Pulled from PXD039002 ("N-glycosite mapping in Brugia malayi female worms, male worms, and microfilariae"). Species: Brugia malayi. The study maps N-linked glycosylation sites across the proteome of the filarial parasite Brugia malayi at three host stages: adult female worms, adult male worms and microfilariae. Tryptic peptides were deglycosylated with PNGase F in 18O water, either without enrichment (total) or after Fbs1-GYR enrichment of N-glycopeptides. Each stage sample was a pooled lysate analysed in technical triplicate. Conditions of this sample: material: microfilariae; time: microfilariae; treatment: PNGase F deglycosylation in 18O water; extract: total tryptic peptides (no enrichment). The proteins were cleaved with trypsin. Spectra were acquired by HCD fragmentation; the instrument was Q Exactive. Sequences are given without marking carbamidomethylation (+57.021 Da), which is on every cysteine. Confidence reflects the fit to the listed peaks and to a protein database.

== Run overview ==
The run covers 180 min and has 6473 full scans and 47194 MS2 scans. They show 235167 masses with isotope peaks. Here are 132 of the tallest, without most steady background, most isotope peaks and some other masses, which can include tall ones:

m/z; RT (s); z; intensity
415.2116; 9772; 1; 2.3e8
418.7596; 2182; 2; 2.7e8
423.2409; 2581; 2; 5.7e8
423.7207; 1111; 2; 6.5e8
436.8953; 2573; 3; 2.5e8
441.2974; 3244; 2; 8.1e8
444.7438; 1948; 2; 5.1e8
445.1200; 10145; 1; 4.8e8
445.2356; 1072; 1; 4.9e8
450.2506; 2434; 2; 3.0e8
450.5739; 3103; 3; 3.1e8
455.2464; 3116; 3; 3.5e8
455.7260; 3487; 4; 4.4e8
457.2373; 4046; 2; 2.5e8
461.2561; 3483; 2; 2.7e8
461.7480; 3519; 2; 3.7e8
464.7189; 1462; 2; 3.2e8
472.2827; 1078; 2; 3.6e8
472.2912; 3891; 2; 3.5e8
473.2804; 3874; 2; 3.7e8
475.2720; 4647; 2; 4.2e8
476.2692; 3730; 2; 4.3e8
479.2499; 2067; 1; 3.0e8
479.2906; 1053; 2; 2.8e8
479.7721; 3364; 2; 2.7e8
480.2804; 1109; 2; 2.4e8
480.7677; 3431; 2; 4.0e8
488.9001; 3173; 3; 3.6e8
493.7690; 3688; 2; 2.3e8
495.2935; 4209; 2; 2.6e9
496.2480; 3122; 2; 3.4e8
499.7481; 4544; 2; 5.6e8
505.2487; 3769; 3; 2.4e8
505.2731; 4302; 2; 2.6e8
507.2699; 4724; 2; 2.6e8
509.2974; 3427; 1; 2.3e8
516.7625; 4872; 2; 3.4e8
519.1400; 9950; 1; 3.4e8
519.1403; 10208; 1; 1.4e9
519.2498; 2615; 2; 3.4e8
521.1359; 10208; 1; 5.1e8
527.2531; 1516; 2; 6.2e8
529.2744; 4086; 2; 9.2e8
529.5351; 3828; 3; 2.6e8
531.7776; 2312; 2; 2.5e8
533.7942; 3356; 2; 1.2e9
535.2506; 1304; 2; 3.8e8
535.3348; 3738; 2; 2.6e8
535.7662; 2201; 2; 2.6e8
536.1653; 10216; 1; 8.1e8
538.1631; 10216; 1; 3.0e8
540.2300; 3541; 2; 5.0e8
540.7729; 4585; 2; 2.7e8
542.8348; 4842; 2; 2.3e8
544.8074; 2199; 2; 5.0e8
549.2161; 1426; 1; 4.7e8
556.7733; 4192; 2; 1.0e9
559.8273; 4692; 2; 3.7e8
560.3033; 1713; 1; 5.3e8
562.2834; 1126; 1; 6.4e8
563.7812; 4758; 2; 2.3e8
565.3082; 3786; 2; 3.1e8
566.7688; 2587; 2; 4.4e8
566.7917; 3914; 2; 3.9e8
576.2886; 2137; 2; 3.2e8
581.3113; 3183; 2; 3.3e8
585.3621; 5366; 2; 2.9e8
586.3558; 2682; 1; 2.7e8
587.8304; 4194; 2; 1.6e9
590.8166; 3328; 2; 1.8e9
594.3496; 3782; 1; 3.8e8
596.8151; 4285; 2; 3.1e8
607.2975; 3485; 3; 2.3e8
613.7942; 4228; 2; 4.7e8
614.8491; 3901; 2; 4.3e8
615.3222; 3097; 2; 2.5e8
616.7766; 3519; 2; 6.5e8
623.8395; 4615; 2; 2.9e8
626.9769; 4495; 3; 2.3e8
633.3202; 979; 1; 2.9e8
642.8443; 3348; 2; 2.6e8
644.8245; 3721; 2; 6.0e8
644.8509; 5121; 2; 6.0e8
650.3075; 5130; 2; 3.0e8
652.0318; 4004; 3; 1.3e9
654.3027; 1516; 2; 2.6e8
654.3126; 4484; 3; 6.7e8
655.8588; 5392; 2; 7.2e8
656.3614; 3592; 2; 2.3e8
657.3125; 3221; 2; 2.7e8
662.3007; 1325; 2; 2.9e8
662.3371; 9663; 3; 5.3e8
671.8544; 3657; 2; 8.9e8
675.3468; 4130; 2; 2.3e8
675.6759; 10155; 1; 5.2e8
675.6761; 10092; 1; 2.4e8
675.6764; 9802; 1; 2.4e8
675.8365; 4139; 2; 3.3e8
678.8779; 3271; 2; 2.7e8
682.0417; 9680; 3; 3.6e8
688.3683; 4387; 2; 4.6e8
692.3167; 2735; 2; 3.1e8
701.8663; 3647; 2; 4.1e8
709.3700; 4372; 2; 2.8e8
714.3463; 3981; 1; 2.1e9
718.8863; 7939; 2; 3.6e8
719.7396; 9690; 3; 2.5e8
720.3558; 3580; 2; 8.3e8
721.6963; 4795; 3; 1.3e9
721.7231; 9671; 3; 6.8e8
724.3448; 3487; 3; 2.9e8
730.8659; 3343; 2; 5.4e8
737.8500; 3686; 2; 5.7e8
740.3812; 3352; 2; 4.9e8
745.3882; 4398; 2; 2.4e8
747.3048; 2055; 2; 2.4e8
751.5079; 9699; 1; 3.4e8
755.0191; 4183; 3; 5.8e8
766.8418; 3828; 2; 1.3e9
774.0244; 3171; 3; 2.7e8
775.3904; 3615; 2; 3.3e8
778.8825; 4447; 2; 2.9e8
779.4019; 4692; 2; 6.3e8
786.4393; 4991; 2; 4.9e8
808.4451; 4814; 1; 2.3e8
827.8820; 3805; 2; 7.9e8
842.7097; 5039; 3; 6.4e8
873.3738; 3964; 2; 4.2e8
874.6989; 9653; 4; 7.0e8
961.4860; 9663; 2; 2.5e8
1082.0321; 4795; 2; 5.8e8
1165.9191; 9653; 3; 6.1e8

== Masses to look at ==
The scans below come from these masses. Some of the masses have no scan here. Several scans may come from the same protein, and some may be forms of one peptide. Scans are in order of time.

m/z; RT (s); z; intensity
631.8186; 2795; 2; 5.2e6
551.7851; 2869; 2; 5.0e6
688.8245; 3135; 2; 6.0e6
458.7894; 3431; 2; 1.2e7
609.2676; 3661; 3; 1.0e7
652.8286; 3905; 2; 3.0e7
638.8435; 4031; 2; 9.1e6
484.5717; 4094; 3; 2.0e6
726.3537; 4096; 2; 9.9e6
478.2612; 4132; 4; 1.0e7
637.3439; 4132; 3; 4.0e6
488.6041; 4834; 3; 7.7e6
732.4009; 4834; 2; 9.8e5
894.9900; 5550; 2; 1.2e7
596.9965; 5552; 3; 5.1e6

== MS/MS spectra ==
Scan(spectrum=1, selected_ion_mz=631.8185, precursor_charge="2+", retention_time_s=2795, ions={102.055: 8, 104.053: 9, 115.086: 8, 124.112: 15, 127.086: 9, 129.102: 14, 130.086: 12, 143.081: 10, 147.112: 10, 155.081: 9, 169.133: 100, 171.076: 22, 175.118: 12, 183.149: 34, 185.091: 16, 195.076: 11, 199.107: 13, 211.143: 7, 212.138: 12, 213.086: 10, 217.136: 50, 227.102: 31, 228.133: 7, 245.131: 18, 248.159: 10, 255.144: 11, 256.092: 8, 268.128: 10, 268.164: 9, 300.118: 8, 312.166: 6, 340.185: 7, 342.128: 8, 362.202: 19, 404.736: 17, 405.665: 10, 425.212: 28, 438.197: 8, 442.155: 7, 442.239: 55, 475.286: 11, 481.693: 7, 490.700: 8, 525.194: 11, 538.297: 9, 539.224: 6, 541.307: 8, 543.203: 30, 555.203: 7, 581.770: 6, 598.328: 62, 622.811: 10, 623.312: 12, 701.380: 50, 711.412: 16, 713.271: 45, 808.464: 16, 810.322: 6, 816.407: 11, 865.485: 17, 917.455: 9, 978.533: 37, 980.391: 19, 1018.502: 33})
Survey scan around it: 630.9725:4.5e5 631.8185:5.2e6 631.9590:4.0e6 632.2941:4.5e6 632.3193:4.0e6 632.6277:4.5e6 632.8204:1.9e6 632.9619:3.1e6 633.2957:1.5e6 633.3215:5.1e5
Ranking: {"LMTTDPEINTK": "very high"}
Fragment ions: immonium E = 102.055, immonium M = 104.053, y1-H2O = 129.102, y1-NH3 = 130.086, y1 = 147.112, a2 = 217.136, b2 = 245.131, y2 = 248.159, internal PEI = 340.185, internal DPE = 342.128, y3 = 362.202, y4 = 475.286, prec-H2O++ = 622.811, prec-H2O++ 13C = 623.312, y6 = 701.380, y7 = 816.407, y8 = 917.455, y9 = 1018.502

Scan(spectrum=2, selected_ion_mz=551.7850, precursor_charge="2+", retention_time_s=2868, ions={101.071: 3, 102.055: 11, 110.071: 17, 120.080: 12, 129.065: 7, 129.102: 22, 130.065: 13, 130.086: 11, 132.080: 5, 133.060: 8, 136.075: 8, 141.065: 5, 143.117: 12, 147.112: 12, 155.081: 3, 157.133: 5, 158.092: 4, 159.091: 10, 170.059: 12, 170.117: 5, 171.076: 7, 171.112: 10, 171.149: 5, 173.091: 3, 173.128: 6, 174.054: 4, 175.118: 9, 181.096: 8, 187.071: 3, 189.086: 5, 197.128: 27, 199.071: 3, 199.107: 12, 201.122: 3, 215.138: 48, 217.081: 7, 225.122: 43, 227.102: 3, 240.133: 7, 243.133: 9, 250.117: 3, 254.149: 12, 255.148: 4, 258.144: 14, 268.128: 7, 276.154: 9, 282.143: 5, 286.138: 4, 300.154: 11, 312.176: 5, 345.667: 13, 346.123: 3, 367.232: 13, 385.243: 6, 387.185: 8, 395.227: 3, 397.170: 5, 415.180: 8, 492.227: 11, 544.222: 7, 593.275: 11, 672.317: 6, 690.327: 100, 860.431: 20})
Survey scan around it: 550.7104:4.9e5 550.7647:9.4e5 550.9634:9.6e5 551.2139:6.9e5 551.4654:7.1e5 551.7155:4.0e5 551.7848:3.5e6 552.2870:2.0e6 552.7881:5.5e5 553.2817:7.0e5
Ranking: {"ELGLPTSEEK": "very high"}
Fragment ions: a1 = 102.055, y1-H2O = 129.102, y1-NH3 = 130.086, internal LG-CO = 143.117, y1 = 147.112, internal TS-H2O = 171.076, internal LG = 171.112, internal PT-H2O = 181.096, internal TS = 189.086, internal SE-H2O = 199.071, internal PT = 199.107, a2 = 215.138, internal SE = 217.081, b2-H2O = 225.122, b2 = 243.133, y2-H2O = 258.144, internal PTS-H2O = 268.128, y2 = 276.154, b3-H2O = 282.143, internal PTS = 286.138, b3 = 300.154, y6++ = 345.667, internal SEE = 346.123, y3-H2O = 387.185, b4-H2O = 395.227, internal PTSE = 415.180, y4 = 492.227, internal PTSEE = 544.222, y5 = 593.275, y6-H2O = 672.317, y6 = 690.327, y8 = 860.431

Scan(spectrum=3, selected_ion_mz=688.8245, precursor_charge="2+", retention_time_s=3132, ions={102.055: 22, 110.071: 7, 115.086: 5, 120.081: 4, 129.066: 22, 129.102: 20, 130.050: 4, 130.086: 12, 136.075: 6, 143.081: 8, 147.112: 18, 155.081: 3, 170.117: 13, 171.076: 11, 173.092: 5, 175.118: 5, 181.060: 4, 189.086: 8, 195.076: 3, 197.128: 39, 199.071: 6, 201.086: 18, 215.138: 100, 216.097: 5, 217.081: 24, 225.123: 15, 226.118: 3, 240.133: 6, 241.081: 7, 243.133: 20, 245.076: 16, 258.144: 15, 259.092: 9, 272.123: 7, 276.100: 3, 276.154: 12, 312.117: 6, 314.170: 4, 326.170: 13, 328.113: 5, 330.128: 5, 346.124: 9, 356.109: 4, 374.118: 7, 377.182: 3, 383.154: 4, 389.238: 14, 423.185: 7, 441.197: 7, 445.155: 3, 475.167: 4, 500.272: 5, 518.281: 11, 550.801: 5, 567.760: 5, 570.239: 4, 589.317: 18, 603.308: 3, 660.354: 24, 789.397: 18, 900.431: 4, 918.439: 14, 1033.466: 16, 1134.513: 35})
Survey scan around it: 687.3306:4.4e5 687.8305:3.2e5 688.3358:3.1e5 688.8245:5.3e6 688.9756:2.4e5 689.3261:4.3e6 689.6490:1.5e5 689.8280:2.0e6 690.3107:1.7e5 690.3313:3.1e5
Ranking: {"EITDEEAAELEK": "very high"}
Fragment ions: a1 = 102.055, internal AA-CO = 115.086, y1-H2O = 129.102, y1-NH3 = 130.086, internal AA = 143.081, y1 = 147.112, internal EA-CO = 173.092, internal TD-CO = 189.086, internal TD-H2O = 199.071, internal EA = 201.086, a2 = 215.138, internal TD = 217.081, b2-H2O = 225.123, internal EE-H2O = 241.081, b2 = 243.133, internal DE = 245.076, y2-H2O = 258.144, internal EE = 259.092, internal EAA = 272.123, y2 = 276.154, internal EEA-H2O = 312.117, internal AEL = 314.170, b3-H2O = 326.170, internal TDE-H2O = 328.113, internal EEA = 330.128, internal TDE = 346.124, internal DEE-H2O = 356.109, internal DEE = 374.118, y3 = 389.238, b4-H2O = 441.197, internal DEEA = 445.155, internal TDEE = 475.167, y4-H2O = 500.272, y4 = 518.281, y10++ = 567.760, b5-H2O = 570.239, y5 = 589.317, y6 = 660.354, y7 = 789.397, y8-H2O = 900.431, y8 = 918.439, y9 = 1033.466, y10 = 1134.513

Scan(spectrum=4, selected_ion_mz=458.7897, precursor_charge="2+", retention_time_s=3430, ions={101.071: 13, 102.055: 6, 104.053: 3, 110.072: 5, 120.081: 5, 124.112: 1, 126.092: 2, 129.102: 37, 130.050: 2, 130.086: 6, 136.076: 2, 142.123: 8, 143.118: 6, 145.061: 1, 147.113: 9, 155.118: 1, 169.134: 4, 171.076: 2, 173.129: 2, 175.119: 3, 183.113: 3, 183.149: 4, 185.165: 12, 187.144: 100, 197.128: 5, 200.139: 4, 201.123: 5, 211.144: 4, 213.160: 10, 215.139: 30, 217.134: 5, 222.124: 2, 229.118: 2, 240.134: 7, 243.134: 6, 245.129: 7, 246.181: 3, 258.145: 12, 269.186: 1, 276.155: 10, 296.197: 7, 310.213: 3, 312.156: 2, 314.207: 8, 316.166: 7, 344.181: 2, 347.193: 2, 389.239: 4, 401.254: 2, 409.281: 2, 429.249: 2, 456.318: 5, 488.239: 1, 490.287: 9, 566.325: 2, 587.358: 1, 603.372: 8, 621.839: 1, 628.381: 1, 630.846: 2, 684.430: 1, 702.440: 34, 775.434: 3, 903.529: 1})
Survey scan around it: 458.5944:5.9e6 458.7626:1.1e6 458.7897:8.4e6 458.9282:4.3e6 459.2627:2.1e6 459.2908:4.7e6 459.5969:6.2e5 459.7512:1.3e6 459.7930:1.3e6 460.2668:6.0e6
Ranking: {"TIVLTLEK": "very high"}
Fragment ions: immonium E = 102.055, y1-H2O = 129.102, y1-NH3 = 130.086, y1 = 147.113, internal IV-CO = 185.165, a2 = 187.144, b2-H2O = 197.128, internal IV = 213.160, b2 = 215.139, internal LE = 243.134, y2-H2O = 258.145, y2 = 276.155, b3-H2O = 296.197, b3 = 314.207, internal TLE = 344.181, y3 = 389.239, b4-H2O = 409.281, y4 = 490.287, y5 = 603.372, y6-H2O = 684.430, y6 = 702.440

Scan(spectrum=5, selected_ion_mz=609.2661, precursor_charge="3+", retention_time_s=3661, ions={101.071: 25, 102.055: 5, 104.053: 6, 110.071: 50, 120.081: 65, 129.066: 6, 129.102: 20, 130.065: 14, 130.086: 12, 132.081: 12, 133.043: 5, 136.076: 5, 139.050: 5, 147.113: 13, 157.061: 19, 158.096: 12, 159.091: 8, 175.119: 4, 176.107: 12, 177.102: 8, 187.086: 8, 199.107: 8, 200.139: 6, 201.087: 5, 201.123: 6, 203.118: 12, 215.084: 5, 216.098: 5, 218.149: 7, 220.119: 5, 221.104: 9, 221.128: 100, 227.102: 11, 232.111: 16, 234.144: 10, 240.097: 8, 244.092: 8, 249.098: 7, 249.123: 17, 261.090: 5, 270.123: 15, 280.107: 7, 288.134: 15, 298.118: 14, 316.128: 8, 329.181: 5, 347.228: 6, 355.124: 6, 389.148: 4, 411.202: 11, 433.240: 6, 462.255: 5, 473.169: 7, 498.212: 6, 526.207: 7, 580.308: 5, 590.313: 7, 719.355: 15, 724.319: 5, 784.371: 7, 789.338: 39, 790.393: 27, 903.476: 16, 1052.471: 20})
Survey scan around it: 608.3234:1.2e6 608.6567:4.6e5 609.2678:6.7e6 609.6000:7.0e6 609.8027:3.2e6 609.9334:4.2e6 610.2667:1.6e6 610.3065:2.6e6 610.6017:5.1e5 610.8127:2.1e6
Ranking: {"TFMEQHPEMDFSQAK": "high"}
Fragment ions: immonium Q = 101.071, immonium E = 102.055, immonium M = 104.053, immonium H = 110.071, immonium F = 120.081, y1-H2O = 129.102, y1-NH3 = 130.086, y1 = 147.113, internal PE-CO = 199.107, y2-H2O = 200.139, y2-NH3 = 201.123, internal SQ = 216.098, y2 = 218.149, a2 = 221.128, internal PE = 227.102, b2 = 249.123, internal ME = 261.090, y3-NH3 = 329.181, internal MEQ = 389.148, y4 = 433.240, internal PEMD = 473.169, internal MEQH = 526.207, y5 = 580.308, y13++ = 789.338, y9 = 1052.471

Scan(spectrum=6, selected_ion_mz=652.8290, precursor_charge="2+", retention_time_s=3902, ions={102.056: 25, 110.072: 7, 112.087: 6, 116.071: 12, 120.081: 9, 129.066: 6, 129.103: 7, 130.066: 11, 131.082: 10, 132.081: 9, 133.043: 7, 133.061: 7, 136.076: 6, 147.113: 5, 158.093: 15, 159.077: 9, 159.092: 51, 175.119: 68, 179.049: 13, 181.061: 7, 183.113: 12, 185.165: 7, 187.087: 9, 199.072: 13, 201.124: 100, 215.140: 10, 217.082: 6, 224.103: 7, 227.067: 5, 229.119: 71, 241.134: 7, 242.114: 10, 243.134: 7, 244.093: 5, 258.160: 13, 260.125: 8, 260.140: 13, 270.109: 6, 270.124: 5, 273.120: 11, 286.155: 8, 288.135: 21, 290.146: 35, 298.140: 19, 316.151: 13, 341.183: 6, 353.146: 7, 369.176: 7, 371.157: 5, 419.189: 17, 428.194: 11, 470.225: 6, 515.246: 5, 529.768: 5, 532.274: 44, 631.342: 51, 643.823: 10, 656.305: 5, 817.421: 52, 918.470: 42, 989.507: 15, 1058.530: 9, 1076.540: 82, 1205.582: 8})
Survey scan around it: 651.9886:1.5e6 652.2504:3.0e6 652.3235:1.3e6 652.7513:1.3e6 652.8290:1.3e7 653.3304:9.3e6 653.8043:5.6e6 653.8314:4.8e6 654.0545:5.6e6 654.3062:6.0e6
Ranking: {"VESATWVLEDR": "very high"}
Fragment ions: immonium E = 102.056, immonium R-NH3 = 112.087, internal SA-CO = 131.082, y1-NH3 = 158.093, internal SA = 159.077, immonium W = 159.092, y1 = 175.119, internal ES-H2O = 199.072, a2 = 201.124, internal LE-CO = 215.140, internal ES = 217.082, b2 = 229.119, internal SAT-H2O = 242.114, internal LE = 243.134, internal WV-CO = 258.160, internal SAT = 260.125, internal TW-CO = 260.140, internal TW-H2O = 270.124, y2-NH3 = 273.120, internal WV = 286.155, internal TW = 288.135, y2 = 290.146, b3-H2O = 298.140, b3 = 316.151, b4-H2O = 369.176, y3 = 419.189, b5-H2O = 470.225, y4-NH3 = 515.246, y9-H2O++ = 529.768, y4 = 532.274, y5 = 631.342, prec-H2O++ = 643.823, b6-H2O = 656.305, y6 = 817.421, y7 = 918.470, y8 = 989.507, y9-H2O = 1058.530, y9 = 1076.540, y10 = 1205.582

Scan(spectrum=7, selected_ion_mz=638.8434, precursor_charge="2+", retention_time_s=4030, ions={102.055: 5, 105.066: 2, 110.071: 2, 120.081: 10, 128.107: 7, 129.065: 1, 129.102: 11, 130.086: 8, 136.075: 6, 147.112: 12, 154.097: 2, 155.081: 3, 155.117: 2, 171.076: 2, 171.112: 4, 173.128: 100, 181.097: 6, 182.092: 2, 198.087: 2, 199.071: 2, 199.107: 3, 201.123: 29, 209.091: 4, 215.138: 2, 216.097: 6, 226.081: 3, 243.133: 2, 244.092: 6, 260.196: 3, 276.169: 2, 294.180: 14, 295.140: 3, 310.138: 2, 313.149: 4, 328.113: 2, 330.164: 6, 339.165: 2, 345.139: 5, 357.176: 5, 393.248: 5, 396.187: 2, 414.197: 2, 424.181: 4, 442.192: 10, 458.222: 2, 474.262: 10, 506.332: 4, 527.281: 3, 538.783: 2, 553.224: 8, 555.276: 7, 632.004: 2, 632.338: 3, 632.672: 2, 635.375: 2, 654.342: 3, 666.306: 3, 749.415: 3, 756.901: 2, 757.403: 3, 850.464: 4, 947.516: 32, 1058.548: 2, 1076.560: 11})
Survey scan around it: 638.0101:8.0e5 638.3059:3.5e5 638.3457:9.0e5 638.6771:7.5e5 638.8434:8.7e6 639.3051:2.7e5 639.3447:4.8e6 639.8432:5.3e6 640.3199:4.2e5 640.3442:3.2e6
Ranking: {"SIEPTNELVFK": "very high"}
Fragment ions: immonium E = 102.055, immonium F = 120.081, y1-H2O = 129.102, y1-NH3 = 130.086, y1 = 147.112, internal PT-CO = 171.112, a2 = 173.128, internal PT-H2O = 181.097, internal TN-H2O = 198.087, internal PT = 199.107, b2 = 201.123, internal IE-CO = 215.138, internal TN = 216.097, internal NE-H2O = 226.081, internal IE = 243.133, internal NE = 244.092, y2-H2O = 276.169, y2 = 294.180, internal PTN-H2O = 295.140, internal PTN = 313.149, b3 = 330.164, internal NEL-H2O = 339.165, internal TNE = 345.139, internal NEL = 357.176, y3 = 393.248, internal EPTN = 442.192, internal TNEL = 458.222, y8++ = 474.262, y4 = 506.332, y9++ = 538.783, internal PTNEL = 555.276, y5 = 635.375, internal PTNELV = 654.342, y6 = 749.415, y7 = 850.464, y8 = 947.516, y9-H2O = 1058.548, y9 = 1076.560

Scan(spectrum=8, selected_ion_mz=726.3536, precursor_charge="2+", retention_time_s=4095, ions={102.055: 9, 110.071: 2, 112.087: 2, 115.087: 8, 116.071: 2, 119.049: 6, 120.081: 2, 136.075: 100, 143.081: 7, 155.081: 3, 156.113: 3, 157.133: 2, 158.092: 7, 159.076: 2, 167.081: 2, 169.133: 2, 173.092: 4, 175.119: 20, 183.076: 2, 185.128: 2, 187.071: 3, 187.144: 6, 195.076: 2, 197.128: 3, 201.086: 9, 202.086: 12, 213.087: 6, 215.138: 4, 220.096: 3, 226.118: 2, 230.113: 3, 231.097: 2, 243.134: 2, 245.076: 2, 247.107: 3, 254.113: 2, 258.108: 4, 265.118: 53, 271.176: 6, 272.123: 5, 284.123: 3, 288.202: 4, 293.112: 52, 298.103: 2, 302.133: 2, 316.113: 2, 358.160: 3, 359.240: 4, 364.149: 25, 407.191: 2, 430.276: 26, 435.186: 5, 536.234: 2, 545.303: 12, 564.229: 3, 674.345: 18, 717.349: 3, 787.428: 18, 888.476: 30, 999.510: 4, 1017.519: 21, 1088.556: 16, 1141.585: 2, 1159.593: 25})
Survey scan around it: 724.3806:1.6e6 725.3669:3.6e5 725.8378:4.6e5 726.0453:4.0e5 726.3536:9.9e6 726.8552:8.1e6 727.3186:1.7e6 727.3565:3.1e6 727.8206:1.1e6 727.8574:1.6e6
Ranking: {"YEAAETLEDAALR": "very high"}
Fragment ions: immonium E = 102.055, immonium R-NH3 = 112.087, internal AA-CO = 115.087, immonium Y = 136.075, internal AA = 143.081, internal AL-CO = 157.133, y1-NH3 = 158.092, internal DA-CO = 159.076, internal EA-CO = 173.092, y1 = 175.119, internal EA-H2O = 183.076, internal AL = 185.128, internal DA = 187.071, internal TL-CO = 187.144, internal TL-H2O = 197.128, internal EA = 201.086, internal ET-H2O = 213.087, internal TL = 215.138, internal ET = 231.097, internal LE = 243.134, internal ED = 245.076, internal EAA-H2O = 254.113, internal DAA = 258.108, a2 = 265.118, y2-NH3 = 271.176, internal EAA = 272.123, internal AET-H2O = 284.123, y2 = 288.202, b2 = 293.112, internal EDA-H2O = 298.103, internal AET = 302.133, internal EDA = 316.113, internal LED = 358.160, y3 = 359.240, b3 = 364.149, a4 = 407.191, y4 = 430.276, b4 = 435.186, a5 = 536.234, y5 = 545.303, b5 = 564.229, y6 = 674.345, prec-H2O++ = 717.349, y7 = 787.428, y8 = 888.476, y9-H2O = 999.510, y9 = 1017.519, y10 = 1088.556, y11-H2O = 1141.585, y11 = 1159.593

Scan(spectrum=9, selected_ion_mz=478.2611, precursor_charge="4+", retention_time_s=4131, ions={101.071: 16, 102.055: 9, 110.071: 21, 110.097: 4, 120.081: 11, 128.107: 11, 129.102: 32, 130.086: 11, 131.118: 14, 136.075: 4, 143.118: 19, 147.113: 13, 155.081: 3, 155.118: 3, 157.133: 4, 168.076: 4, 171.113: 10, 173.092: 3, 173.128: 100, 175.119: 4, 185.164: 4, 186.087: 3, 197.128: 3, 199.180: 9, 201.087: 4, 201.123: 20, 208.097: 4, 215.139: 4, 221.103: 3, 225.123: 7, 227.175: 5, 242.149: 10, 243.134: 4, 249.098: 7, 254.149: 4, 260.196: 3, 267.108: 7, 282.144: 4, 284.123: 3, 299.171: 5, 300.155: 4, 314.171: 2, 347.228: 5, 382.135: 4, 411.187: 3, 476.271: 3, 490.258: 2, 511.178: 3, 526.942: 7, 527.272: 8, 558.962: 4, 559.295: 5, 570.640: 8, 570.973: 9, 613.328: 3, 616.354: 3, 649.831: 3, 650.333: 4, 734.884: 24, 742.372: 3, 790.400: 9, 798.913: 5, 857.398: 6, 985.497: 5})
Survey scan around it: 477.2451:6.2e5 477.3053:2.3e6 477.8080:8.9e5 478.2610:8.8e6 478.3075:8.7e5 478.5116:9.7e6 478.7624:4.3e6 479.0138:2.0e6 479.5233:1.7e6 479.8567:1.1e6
Ranking: {"TVLQGLEALKDEHESIK": "very high"}
Fragment ions: immonium Q = 101.071, immonium E = 102.055, immonium H = 110.071, y1-H2O = 129.102, y1-NH3 = 130.086, internal GL-CO = 143.118, y1 = 147.113, internal GL = 171.113, internal EA-CO = 173.092, a2 = 173.128, internal QG = 186.087, internal EA = 201.087, b2 = 201.123, internal LE-CO = 215.139, internal LE-H2O = 225.123, internal LQ = 242.149, internal LE = 243.134, internal EH-H2O = 249.098, y2 = 260.196, internal EH = 267.108, internal GLE-H2O = 282.144, internal LQG = 299.171, internal GLE = 300.155, internal LEA = 314.171, y3 = 347.228, internal DEH = 382.135, y4 = 476.271, y13+++ = 490.258, internal DEHE = 511.178, y15+++ = 570.640, y15+++ 13C = 570.973, y5 = 613.328, y11++ = 649.831, y11++ 13C = 650.333, y13++ = 734.884, y6 = 742.372, y14-NH3++ = 790.400, y14++ = 798.913, y7 = 857.398, y8 = 985.497

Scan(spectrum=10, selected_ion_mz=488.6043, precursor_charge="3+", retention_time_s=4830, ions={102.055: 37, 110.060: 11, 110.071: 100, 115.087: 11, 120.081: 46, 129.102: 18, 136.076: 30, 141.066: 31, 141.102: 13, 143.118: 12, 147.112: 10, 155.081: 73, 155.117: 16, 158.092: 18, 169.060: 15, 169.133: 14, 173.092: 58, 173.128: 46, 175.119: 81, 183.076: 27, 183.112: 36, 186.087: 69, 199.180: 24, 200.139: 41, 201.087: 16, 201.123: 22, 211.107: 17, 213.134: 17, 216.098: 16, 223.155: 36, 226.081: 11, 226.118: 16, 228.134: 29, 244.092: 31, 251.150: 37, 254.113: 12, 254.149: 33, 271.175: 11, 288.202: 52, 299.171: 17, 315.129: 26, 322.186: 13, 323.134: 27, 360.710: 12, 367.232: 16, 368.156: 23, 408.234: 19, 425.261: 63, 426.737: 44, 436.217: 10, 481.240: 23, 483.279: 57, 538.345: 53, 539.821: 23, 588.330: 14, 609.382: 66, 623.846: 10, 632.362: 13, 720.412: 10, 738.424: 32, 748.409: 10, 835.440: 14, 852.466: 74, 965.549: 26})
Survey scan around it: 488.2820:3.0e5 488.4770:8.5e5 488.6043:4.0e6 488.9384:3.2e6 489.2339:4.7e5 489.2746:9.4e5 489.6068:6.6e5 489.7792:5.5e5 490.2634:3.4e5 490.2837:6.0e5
Ranking: {"EAANLLNEALHIR": "very high"}
Fragment ions: a1 = 102.055, immonium H = 110.071, y1-NH3 = 158.092, a2 = 173.092, y1 = 175.119, b2-H2O = 183.076, internal AN = 186.087, internal NL-CO = 200.139, b2 = 201.087, y3++ = 213.134, internal NE-CO = 216.098, internal LH-CO = 223.155, internal NE-H2O = 226.081, internal NL = 228.134, internal NE = 244.092, internal LH = 251.150, b3-H2O = 254.113, y2-NH3 = 271.175, y2 = 288.202, internal ANL = 299.171, internal NEA = 315.129, internal ALH = 322.186, y6-H2O++ = 360.710, b4-H2O = 368.156, y3-NH3 = 408.234, y3 = 425.261, y7++ = 426.737, b5-H2O = 481.240, y8++ = 483.279, y4 = 538.345, y9++ = 539.821, y10-NH3++ = 588.330, y5 = 609.382, y11-NH3++ = 623.846, y11++ = 632.362, y6-H2O = 720.412, y6 = 738.424, y7-NH3 = 835.440, y7 = 852.466, y8 = 965.549

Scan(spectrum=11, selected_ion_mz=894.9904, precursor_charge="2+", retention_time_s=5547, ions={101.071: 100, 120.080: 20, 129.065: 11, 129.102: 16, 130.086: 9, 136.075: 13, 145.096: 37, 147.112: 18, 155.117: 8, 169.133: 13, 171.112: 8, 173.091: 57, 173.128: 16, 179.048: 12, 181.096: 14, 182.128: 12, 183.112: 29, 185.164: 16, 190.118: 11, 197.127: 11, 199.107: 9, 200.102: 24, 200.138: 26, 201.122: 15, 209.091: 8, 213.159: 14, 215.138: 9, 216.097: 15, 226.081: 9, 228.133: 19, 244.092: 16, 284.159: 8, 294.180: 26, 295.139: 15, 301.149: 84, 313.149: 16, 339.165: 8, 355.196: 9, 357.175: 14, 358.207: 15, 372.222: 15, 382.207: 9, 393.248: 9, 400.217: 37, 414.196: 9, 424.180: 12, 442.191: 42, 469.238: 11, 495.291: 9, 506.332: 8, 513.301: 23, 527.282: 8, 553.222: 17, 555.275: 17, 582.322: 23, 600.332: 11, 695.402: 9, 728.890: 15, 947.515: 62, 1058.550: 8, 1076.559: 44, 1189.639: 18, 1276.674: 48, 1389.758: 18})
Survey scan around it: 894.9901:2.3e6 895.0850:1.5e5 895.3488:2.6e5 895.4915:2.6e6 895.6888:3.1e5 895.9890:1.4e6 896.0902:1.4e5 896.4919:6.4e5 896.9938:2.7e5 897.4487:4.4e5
Against scan 7, the neutral mass is about 512.29 Da heavier. Recurring here: that scan's y1, y2, y3, y4, y8 and y9.
Ranking: {"TAQVLSIEPTNELVFK": "very high"}
Fragment ions: immonium Q = 101.071, immonium F = 120.080, y1-H2O = 129.102, y1-NH3 = 130.086, a2 = 145.096, y1 = 147.112, internal PT-CO = 171.112, b2 = 173.091, internal LS-CO = 173.128, internal PT-H2O = 181.096, internal LS-H2O = 183.112, internal VL-CO = 185.164, internal PT = 199.107, internal AQ = 200.102, internal QV-CO = 200.138, internal LS = 201.122, internal VL = 213.159, internal TN = 216.097, internal NE-H2O = 226.081, internal QV = 228.133, internal NE = 244.092, y2 = 294.180, internal PTN-H2O = 295.139, b3 = 301.149, internal PTN = 313.149, internal NEL-H2O = 339.165, internal NEL = 357.175, a4 = 372.222, b4-H2O = 382.207, y3 = 393.248, b4 = 400.217, internal EPTN = 442.191, b5-H2O = 495.291, y4 = 506.332, b5 = 513.301, internal PTNEL = 555.275, b6-H2O = 582.322, b6 = 600.332, b7-H2O = 695.402, y8 = 947.515, y9-H2O = 1058.550, y9 = 1076.559, y10 = 1189.639, y11 = 1276.674, y12 = 1389.758

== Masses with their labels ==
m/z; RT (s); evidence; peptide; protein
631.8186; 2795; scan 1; LMTTDPEINTK; Nuclear migration protein nudC (A0A1I9G7M2)
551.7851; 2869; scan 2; ELGLPTSEEK; Nuclear migration protein nudC (A0A1I9G7M2)
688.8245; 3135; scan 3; EITDEEAAELEK; Nuclear migration protein nudC (A0A1I9G7M2)
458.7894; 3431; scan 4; TIVLTLEK; Nuclear migration protein nudC (A0A1I9G7M2)
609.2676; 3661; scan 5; TFMEQHPEMDFSQAK; Nuclear migration protein nudC (A0A1I9G7M2)
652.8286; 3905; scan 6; VESATWVLEDR; Nuclear migration protein nudC (A0A1I9G7M2)
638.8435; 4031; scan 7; SIEPTNELVFK; Major sperm protein (A0A4E9FNH6)
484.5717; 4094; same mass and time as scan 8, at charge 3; YEAAETLEDAALR; Kinesin light chain (A0A1P6BTS5)
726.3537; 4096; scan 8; YEAAETLEDAALR; Kinesin light chain (A0A1P6BTS5)
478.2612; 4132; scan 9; TVLQGLEALKDEHESIK; Kinesin light chain (A0A1P6BTS5)
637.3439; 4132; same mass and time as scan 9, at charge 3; TVLQGLEALKDEHESIK; Kinesin light chain (A0A1P6BTS5)
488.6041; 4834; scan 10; EAANLLNEALHIR; Kinesin light chain (A0A1P6BTS5)
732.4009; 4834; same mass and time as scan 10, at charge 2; EAANLLNEALHIR; Kinesin light chain (A0A1P6BTS5)
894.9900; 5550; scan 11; TAQVLSIEPTNELVFK; Major sperm protein (A0A4E9FNH6)
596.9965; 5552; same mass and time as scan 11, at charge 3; TAQVLSIEPTNELVFK; Major sperm protein (A0A4E9FNH6)

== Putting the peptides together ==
- Scans 1, 2, 3, 4, 5 and 6: 6 peptides of Nuclear migration protein nudC (Bm4279, A0A1I9G7M2). These scans cover residues 128-139, 245-255, 257-264, 274-284, 315-324 and 332-346 of its 348 residues.
- Scans 7 and 11: 2 peptides of Major sperm protein (Bm3796, A0A4E9FNH6). These scans cover residues 4-19 of its 232 residues.
- Scans 8, 9 and 10: 3 peptides of Kinesin light chain (Bm2299, A0A1P6BTS5). These scans cover residues 15-31, 266-278 and 473-485 of its 587 residues.